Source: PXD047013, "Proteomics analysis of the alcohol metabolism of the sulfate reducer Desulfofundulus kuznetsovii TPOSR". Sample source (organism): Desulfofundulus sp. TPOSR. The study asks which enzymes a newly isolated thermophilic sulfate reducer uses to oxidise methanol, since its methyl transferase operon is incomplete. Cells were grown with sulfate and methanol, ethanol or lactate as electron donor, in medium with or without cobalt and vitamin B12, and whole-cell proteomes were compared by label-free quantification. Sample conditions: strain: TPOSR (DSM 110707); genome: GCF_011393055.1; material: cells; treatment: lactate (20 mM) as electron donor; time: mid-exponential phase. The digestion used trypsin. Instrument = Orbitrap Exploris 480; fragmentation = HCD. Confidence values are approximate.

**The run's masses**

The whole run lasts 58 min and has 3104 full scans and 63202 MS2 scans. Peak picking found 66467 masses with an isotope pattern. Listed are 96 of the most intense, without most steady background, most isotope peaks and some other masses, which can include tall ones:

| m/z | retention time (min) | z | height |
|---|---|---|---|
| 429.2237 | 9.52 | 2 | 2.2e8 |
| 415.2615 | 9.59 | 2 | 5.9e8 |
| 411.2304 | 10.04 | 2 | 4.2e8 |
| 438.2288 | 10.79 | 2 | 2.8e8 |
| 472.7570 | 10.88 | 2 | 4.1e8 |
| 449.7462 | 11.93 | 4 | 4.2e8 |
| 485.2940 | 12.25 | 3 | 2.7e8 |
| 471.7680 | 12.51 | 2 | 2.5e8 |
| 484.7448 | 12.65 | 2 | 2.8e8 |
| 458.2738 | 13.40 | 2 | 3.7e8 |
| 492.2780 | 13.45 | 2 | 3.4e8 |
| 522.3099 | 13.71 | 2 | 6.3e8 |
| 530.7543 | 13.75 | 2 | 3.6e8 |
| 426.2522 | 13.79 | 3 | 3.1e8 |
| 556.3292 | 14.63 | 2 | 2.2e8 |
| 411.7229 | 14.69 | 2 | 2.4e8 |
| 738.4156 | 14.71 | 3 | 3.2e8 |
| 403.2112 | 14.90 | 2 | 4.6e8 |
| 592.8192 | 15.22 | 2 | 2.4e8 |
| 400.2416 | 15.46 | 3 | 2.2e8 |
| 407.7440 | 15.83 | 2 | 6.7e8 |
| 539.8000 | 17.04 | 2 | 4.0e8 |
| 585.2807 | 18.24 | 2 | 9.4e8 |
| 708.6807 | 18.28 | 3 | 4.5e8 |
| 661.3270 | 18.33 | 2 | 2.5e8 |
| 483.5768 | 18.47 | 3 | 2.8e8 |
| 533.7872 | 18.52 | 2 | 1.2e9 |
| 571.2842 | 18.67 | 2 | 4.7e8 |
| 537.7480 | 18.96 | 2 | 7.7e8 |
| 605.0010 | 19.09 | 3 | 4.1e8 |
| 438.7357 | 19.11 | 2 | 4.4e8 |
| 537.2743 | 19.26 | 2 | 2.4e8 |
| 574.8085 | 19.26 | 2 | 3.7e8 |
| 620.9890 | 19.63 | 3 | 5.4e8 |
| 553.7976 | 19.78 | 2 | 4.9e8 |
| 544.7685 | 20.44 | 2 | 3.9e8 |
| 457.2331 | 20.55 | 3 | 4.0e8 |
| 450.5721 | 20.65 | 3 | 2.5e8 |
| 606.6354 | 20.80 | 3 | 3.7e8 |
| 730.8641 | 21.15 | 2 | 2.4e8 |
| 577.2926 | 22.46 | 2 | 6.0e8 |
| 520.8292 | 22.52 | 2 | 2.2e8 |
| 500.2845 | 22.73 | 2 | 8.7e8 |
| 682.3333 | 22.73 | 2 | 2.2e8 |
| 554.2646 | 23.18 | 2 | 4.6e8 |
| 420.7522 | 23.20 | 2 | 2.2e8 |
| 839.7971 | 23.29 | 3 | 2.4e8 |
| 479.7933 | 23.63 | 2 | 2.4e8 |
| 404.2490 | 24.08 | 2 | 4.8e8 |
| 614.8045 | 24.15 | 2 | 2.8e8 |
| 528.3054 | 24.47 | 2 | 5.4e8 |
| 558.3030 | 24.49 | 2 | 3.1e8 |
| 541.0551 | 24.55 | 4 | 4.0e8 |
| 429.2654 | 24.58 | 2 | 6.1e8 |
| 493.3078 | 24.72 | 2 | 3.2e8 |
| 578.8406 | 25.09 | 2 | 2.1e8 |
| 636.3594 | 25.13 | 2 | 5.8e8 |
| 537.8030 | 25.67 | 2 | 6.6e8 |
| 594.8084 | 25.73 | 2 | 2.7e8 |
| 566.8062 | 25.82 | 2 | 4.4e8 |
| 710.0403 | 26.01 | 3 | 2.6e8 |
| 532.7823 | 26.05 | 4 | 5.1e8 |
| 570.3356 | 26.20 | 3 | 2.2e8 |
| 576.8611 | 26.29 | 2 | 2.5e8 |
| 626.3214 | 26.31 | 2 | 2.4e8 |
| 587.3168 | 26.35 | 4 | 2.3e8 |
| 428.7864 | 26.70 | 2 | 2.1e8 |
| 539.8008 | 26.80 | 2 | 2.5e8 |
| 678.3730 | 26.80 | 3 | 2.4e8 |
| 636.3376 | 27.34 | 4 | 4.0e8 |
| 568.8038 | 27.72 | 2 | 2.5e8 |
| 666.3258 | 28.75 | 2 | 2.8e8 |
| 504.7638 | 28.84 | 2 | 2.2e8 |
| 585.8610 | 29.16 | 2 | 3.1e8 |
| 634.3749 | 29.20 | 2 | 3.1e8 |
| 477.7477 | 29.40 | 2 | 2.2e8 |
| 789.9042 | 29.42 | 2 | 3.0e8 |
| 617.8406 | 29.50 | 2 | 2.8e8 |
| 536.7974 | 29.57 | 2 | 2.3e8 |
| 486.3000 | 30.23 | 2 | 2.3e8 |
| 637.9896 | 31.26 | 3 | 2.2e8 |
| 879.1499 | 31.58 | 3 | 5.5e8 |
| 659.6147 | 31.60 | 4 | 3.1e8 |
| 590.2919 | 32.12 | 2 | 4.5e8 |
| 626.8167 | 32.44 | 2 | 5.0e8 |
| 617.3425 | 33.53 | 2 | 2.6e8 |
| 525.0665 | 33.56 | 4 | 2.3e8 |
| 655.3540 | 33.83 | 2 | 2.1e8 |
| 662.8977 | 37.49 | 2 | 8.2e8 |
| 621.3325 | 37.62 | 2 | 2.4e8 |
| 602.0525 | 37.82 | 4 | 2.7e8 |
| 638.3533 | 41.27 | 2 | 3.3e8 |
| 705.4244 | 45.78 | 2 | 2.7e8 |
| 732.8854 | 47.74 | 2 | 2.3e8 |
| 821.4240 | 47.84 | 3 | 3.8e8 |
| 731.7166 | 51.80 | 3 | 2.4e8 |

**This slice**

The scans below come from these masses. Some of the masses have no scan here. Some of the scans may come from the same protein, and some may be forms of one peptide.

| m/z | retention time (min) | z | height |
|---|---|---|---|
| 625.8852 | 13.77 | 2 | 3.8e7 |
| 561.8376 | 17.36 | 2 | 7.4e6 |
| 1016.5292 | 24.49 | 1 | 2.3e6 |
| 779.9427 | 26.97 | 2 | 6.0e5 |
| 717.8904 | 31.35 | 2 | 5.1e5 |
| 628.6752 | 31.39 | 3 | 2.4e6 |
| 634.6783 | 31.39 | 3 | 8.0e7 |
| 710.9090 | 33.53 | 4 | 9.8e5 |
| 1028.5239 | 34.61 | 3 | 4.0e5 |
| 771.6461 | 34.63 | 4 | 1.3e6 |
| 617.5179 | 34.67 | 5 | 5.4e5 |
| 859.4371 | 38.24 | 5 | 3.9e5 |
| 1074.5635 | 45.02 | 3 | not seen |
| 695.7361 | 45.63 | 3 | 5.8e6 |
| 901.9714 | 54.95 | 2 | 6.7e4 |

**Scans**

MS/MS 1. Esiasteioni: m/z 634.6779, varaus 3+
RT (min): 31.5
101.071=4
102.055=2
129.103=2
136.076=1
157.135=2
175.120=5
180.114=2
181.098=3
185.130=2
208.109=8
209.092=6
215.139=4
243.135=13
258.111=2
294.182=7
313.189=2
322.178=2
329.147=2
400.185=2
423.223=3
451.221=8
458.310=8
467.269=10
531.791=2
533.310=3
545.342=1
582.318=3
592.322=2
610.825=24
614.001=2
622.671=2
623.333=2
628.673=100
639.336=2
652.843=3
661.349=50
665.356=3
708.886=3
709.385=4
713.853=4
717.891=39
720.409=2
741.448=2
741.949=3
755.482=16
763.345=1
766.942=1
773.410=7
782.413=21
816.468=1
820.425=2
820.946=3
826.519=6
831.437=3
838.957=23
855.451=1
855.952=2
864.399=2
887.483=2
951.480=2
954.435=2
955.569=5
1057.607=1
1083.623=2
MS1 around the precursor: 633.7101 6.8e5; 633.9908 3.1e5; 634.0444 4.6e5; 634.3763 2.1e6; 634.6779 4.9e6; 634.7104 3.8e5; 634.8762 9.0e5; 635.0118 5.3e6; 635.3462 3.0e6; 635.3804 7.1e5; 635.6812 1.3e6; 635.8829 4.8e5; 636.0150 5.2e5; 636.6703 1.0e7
Fragment ions: 101.071 = a1; 102.055 = imm(E); 157.135 = internal LA-CO; 175.120 = y1; 185.130 = internal LA; 208.109 = b2-H2O; 209.092 = b2-NH3; 215.139 = internal LT; 243.135 = internal LE; 322.178 = b3-NH3; 451.221 = b4-NH3; 458.310 = y4; 467.269 = y8^2; 531.791 = y9^2; 582.318 = y10^2; 610.825 = y11^2; 628.673 = p-H2O^3; 652.843 = y12-NH3^2; 661.349 = y12^2; 708.886 = y13-H2O^2; 709.385 = y13-NH3^2; 713.853 = b13-H2O^2; 717.891 = y13^2; 720.409 = y6; 773.410 = y14-H2O^2; 782.413 = y14^2; 820.425 = b15-NH3^2; 838.957 = y15^2; 855.451 = b16-H2O^2; 855.952 = b16-H2O^2 iso1; 887.483 = y16^2; 951.480 = b9-H2O
Putative peptide: QPLELTGTEGRFDVLAR (0.99)
Source protein: Small ribosomal subunit protein uS9 (rpsI, A0A1M6GB14, Desulfofundulus thermosubterraneus)

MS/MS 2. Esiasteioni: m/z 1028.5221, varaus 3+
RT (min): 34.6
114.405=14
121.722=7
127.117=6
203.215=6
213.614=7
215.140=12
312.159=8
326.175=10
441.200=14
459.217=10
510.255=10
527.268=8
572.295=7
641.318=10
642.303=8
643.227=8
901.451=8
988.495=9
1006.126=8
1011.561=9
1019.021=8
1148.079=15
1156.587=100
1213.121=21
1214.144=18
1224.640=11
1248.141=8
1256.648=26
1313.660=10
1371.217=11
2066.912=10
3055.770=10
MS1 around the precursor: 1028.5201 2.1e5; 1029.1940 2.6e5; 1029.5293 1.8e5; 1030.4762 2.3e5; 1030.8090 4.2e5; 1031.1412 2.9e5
Fragment ions: 215.140 = a2; 326.175 = b3-H2O; 441.200 = b4-H2O; 459.217 = b4; 510.255 = y4; 572.295 = b5; 641.318 = b6-H2O; 901.451 = y16^2; 1148.079 = y21-NH3^2; 1156.587 = y21^2; 1213.121 = y22^2; 1248.141 = y23-NH3^2; 1256.648 = y23^2; 1313.660 = y11
Putative peptide: ELTDLSLPQIGDAFGGRDHTTVLHAYEK (0.90)
Source protein: Chromosomal replication initiator protein DnaA (dnaA, A0A1M6D235, Desulfofundulus thermosubterraneus)

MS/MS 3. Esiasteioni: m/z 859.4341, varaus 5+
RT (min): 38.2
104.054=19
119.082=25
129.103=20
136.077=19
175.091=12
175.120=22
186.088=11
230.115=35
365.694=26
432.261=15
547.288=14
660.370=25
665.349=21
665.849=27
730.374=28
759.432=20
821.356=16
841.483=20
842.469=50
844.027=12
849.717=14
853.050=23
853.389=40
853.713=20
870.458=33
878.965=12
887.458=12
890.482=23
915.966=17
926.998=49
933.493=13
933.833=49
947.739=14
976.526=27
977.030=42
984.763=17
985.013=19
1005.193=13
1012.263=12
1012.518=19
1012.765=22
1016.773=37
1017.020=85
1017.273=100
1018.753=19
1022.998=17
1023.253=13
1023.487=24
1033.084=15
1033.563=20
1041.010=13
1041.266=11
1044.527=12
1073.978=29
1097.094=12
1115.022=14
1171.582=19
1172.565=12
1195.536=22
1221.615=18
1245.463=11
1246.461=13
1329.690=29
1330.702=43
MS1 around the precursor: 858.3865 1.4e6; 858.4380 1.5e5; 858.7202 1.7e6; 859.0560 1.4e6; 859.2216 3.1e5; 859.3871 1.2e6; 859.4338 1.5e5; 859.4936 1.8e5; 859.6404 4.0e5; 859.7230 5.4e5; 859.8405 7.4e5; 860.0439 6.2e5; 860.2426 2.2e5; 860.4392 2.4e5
Fragment ions: 136.077 = imm(Y); 175.120 = y1; 230.115 = b2; 365.694 = y6^2; 730.374 = y6; 821.356 = b13-NH3^2; 870.458 = y15^2; 926.998 = y16^2; 933.493 = y24^3; 976.526 = y17^2; 977.030 = y17^2 iso1; 1033.084 = y18^2; 1097.094 = y19^2; 1115.022 = b18^2; 1171.582 = b19^2
Putative peptide: TQEEFFHTFNTLYEANKQIVISSDRPPKEIPTLEDR (0.90)
Source protein: Chromosomal replication initiator protein DnaA (dnaA, A0A1M6D235, Desulfofundulus thermosubterraneus)

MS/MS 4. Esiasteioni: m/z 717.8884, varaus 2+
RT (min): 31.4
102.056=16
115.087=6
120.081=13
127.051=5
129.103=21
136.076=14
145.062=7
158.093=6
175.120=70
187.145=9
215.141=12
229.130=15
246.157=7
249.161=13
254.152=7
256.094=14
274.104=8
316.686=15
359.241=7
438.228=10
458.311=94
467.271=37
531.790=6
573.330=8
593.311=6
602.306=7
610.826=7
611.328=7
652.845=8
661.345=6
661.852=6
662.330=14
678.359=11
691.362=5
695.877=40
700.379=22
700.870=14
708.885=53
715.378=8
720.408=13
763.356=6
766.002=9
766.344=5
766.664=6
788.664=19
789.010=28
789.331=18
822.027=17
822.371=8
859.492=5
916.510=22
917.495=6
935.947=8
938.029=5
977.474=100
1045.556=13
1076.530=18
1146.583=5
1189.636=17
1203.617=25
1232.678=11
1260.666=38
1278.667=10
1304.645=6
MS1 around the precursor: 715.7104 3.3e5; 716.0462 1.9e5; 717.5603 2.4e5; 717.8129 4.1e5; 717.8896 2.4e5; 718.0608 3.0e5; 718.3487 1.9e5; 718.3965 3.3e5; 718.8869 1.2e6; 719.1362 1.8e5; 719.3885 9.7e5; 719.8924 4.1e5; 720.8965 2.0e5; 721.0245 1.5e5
Relative to scan 1, the neutral mass is about 467.25 Da lighter. Shared peaks include that scan's y1, y4, y6, y8^2, y9^2, y11^2 and y12^2.
Fragment ions: 102.056 = imm(E); 120.081 = imm(F); 158.093 = y1-NH3; 175.120 = y1; 187.145 = a2; 215.141 = b2; 229.130 = y2-NH3; 246.157 = y2; 254.152 = b3-H2O; 359.241 = y3; 458.311 = y4; 467.271 = y8^2; 531.790 = y9^2; 610.826 = y11^2; 611.328 = y11^2 iso1; 661.345 = y12^2; 661.852 = y12^2 iso1; 708.885 = p-H2O^2; 715.378 = b7; 720.408 = y6; 916.510 = y8-NH3; 977.474 = b9; 1045.556 = y9-NH3; 1189.636 = b11; 1203.617 = y11-NH3; 1260.666 = b12
Putative peptide: LTGTEGRFDVLAR (0.90)
Source protein: Small ribosomal subunit protein uS9 (rpsI, A0A1M6GB14, Desulfofundulus thermosubterraneus)

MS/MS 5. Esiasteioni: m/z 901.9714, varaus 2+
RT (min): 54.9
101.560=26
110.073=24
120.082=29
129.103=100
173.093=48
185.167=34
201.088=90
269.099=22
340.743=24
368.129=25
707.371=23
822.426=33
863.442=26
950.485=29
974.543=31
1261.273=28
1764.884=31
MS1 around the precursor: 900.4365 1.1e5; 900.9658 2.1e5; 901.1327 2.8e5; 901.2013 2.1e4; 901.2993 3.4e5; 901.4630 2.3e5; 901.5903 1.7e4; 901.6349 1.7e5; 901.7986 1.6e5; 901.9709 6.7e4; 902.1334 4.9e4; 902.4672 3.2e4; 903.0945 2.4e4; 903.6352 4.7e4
Fragment ions: -
Putative peptide: no confident match

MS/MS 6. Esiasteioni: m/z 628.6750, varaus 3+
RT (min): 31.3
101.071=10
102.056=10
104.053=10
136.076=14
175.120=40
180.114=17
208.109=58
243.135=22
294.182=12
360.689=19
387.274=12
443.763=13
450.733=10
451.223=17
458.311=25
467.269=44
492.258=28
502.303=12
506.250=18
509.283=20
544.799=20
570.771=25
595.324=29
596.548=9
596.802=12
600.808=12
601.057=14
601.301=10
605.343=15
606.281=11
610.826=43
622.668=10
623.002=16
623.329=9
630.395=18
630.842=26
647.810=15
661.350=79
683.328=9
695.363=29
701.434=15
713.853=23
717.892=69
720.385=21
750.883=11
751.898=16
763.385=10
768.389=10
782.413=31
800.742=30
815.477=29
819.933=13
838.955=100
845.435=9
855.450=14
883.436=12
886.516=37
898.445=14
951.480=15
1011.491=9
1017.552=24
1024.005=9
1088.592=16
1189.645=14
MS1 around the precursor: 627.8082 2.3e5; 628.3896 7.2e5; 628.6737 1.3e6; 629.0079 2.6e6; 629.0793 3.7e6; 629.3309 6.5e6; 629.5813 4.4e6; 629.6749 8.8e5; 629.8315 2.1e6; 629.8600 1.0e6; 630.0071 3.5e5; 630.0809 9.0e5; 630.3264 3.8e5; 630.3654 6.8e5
Fragment ions: -
Putative peptide: none found

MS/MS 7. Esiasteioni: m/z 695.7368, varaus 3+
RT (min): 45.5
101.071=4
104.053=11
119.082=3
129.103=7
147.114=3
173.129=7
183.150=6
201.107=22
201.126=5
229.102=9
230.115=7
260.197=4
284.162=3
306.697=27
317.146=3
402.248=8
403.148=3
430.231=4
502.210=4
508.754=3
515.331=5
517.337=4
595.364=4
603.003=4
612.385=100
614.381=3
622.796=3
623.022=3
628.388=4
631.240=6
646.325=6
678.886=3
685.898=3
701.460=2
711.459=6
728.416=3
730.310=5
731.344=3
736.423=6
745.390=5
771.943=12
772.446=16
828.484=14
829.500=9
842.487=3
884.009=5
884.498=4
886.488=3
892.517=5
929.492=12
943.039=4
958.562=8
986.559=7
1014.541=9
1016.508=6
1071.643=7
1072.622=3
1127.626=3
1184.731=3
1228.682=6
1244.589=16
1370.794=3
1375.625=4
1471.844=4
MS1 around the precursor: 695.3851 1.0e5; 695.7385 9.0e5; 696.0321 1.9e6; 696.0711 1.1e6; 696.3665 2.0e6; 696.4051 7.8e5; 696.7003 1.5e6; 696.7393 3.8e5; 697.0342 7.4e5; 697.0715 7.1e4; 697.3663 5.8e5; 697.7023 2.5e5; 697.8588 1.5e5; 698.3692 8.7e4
Fragment ions: 101.071 = imm(Q); 129.103 = y1-H2O; 147.114 = y1; 173.129 = a2; 201.126 = b2; 260.197 = y2; 284.162 = b3-H2O; 317.146 = internal STQ; 430.231 = b4; 517.337 = y4; 628.388 = y11^2; 685.898 = y12^2; 701.460 = y6; 736.423 = y13^2; 771.943 = y14^2; 772.446 = y14^2 iso1; 828.484 = y15^2; 884.009 = y16-NH3^2; 892.517 = y16^2; 943.039 = y17^2; 958.562 = y8; 986.559 = y18^2; 1014.541 = b10; 1071.643 = y9; 1127.626 = b11; 1184.731 = y10; 1370.794 = y12; 1471.844 = y13
Putative peptide: ISTQLATDALLEQAIKEIK (0.99)
Source protein: Chromosomal replication initiator protein DnaA (dnaA, A0A1M6D235, Desulfofundulus thermosubterraneus)

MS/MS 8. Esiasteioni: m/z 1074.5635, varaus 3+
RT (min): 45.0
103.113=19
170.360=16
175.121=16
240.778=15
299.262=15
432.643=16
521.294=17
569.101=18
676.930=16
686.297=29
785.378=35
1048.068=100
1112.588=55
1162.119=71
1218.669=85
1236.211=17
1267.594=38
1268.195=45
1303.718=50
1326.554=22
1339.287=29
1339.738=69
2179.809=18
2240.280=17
Fragment ions: -
Putative peptide: unassigned

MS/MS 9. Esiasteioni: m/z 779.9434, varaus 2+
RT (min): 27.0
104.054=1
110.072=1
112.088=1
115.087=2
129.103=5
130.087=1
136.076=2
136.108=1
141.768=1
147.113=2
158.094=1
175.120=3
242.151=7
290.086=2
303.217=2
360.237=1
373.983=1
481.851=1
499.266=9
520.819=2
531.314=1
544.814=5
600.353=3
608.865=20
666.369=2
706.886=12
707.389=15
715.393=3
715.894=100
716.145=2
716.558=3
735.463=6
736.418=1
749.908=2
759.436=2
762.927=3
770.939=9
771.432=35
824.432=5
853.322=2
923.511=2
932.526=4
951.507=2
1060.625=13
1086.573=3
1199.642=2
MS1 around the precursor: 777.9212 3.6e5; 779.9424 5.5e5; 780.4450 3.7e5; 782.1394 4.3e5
Fragment ions: 112.088 = imm(R-NH3); 129.103 = y1-H2O; 130.087 = y1-NH3; 136.076 = imm(Y); 147.113 = y1; 303.217 = y2; 360.237 = y3; 499.266 = b4; 600.353 = y10-NH3^2; 608.865 = y10^2; 666.369 = y11^2; 706.886 = b12^2; 707.389 = b12^2 iso1; 735.463 = y6; 770.939 = p-H2O^2; 771.432 = p-NH3^2; 824.432 = b7; 923.511 = b8; 1060.625 = y9; 1086.573 = b9; 1199.642 = b10
Putative peptide: INDRPVEVYLGRK (0.99)
Source protein: Small ribosomal subunit protein uS9 (rpsI, A0A1M6GB14, Desulfofundulus thermosubterraneus)

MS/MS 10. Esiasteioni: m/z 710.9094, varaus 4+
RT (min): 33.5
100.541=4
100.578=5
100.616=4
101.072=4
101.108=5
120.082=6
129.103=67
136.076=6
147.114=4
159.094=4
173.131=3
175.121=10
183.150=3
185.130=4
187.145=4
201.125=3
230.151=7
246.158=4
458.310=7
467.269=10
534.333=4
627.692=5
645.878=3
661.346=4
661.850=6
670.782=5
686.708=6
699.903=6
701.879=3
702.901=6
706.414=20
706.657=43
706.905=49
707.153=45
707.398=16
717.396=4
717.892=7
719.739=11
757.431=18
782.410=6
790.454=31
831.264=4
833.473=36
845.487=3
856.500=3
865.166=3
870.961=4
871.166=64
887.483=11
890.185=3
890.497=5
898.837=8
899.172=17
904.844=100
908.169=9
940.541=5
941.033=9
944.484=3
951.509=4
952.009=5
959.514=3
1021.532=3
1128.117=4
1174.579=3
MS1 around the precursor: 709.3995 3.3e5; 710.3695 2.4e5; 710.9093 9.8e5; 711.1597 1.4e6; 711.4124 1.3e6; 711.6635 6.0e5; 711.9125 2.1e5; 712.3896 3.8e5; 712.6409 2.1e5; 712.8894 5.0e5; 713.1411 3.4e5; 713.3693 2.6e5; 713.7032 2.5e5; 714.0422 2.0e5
Relative to scan 1, the neutral mass is about 938.60 Da heavier. Shared peaks include that scan's y1, y4, y8^2, y12^2, y13^2, y14^2 and y16^2.
Fragment ions: 101.072 = imm(Q); 101.108 = a1; 120.082 = imm(F); 175.121 = y1; 185.130 = internal LA; 230.151 = b2; 246.158 = y2; 458.310 = y4; 467.269 = y8^2; 534.333 = b9^2; 661.346 = y12^2; 661.850 = y12^2 iso1; 686.708 = y18^3; 706.414 = p-H2O^4; 706.657 = p-NH3^4; 706.905 = p-NH3^4 iso1; 707.153 = p-NH3^4 iso2; 707.398 = p-NH3^4 iso3; 717.892 = y13^2; 719.739 = y19^3; 757.431 = y20^3; 782.410 = y14^2; 790.454 = y21^3; 833.473 = y22^3; 871.166 = y23^3; 887.483 = y16^2; 904.844 = y24^3; 951.509 = y17^2; 952.009 = y17^2 iso1
Putative peptide: KTLEVLVRQPLELTGTEGRFDVLAR (0.99)
Source protein: Small ribosomal subunit protein uS9 (rpsI, A0A1M6GB14, Desulfofundulus thermosubterraneus)

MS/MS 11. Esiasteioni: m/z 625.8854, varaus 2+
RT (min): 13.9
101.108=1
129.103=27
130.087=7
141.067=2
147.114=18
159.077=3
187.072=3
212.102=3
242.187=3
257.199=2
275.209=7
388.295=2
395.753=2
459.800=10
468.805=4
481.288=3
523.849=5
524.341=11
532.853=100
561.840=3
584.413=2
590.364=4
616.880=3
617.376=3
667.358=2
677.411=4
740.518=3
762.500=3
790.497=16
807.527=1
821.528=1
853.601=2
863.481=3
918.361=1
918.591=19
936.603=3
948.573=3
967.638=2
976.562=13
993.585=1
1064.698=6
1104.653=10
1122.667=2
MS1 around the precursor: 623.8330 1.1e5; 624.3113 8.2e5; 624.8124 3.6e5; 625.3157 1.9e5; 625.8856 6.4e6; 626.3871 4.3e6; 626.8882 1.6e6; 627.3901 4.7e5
Fragment ions: 101.108 = imm(K); 129.103 = y1-H2O; 130.087 = y1-NH3; 147.114 = y1; 159.077 = a2; 187.072 = b2; 212.102 = internal PN; 242.187 = internal LK; 257.199 = y2-H2O; 275.209 = y2; 388.295 = y3; 481.288 = internal PNLR; 524.341 = y9-NH3^2; 532.853 = y9^2; 584.413 = y5; 590.364 = y10^2; 616.880 = p-H2O^2; 617.376 = p-NH3^2; 667.358 = b6; 677.411 = internal PNLRPV; 740.518 = y6; 853.601 = y7; 863.481 = b8; 967.638 = y8; 976.562 = b9; 1064.698 = y9; 1104.653 = b10
Putative peptide: ADPNLRPVLKK (0.99)
Source protein: Small ribosomal subunit protein uS9 (rpsI, A0A1M6GB14, Desulfofundulus thermosubterraneus)

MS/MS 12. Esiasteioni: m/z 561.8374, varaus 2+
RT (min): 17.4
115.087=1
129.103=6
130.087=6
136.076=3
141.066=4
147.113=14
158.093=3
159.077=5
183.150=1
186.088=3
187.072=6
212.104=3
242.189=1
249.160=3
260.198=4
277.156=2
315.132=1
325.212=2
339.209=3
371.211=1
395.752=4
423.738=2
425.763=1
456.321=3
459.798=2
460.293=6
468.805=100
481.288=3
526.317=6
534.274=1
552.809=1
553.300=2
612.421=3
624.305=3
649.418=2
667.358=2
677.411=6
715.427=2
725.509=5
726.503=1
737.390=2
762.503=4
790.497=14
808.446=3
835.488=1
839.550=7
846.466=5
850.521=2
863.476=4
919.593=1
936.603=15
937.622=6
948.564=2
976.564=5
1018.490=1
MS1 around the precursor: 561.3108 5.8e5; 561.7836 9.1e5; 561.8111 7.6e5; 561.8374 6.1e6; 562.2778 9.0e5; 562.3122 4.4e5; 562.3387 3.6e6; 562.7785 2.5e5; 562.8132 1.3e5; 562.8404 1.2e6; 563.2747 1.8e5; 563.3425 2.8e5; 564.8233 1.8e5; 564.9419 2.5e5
Compared with scan 11, the neutral mass is about 128.10 Da lighter. Recurring here: that scan's b2, b6, b8, b9 and y1. Moved by the same mass: that scan's y3 to 260.198 (y2 here), y5 to 456.321 (y4 here), y6 to 612.421 (y5 here), y7 to 725.509 (y6 here), y8 to 839.550 (y7 here).
Fragment ions: 129.103 = y1-H2O; 130.087 = y1-NH3; 147.113 = y1; 159.077 = a2; 187.072 = b2; 212.104 = internal PN; 242.189 = y2-H2O; 260.198 = y2; 456.321 = y4; 460.293 = y8-NH3^2; 468.805 = y8^2; 481.288 = internal PNLR; 526.317 = y9^2; 612.421 = y5; 667.358 = b6; 677.411 = internal PNLRPV; 725.509 = y6; 835.488 = a8; 839.550 = y7; 863.476 = b8; 936.603 = y8; 948.564 = a9; 976.564 = b9
Putative peptide: ADPNLRPVLK (0.99)
Source protein: Small ribosomal subunit protein uS9 (rpsI, A0A1M6GB14, Desulfofundulus thermosubterraneus)

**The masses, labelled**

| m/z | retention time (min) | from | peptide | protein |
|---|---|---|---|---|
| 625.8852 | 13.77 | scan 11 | ADPNLRPVLKK | rpsI |
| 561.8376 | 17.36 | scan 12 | ADPNLRPVLK | rpsI |
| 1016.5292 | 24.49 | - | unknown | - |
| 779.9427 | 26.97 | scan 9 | INDRPVEVYLGRK | rpsI |
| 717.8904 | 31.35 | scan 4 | LTGTEGRFDVLAR | rpsI |
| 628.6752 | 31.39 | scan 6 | unknown | - |
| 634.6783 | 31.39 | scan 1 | QPLELTGTEGRFDVLAR | rpsI |
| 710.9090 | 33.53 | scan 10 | KTLEVLVRQPLELTGTEGRFDVLAR | rpsI |
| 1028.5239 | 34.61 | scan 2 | ELTDLSLPQIGDAFGGRDHTTVLHAYEK | dnaA |
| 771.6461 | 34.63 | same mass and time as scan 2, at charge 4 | ELTDLSLPQIGDAFGGRDHTTVLHAYEK | dnaA |
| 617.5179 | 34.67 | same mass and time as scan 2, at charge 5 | ELTDLSLPQIGDAFGGRDHTTVLHAYEK | dnaA |
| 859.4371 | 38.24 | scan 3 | TQEEFFHTFNTLYEANKQIVISSDRPPKEIPTLEDR | dnaA |
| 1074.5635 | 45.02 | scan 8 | unknown | - |
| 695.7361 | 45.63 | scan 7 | ISTQLATDALLEQAIKEIK | dnaA |
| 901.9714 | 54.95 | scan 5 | unknown | - |

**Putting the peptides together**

- Scans 1, 4, 9, 10, 11 and 12: 6 peptides of Small ribosomal subunit protein uS9 (rpsI, A0A1M6GB14, Desulfofundulus thermosubterraneus). These scans cover residues 30-66 and 90-100 of its 130 residues.
- Scans 2, 3 and 7: 3 peptides of Chromosomal replication initiator protein DnaA (dnaA, A0A1M6D235, Desulfofundulus thermosubterraneus). These scans cover residues 222-257 and 393-439 of its 446 residues.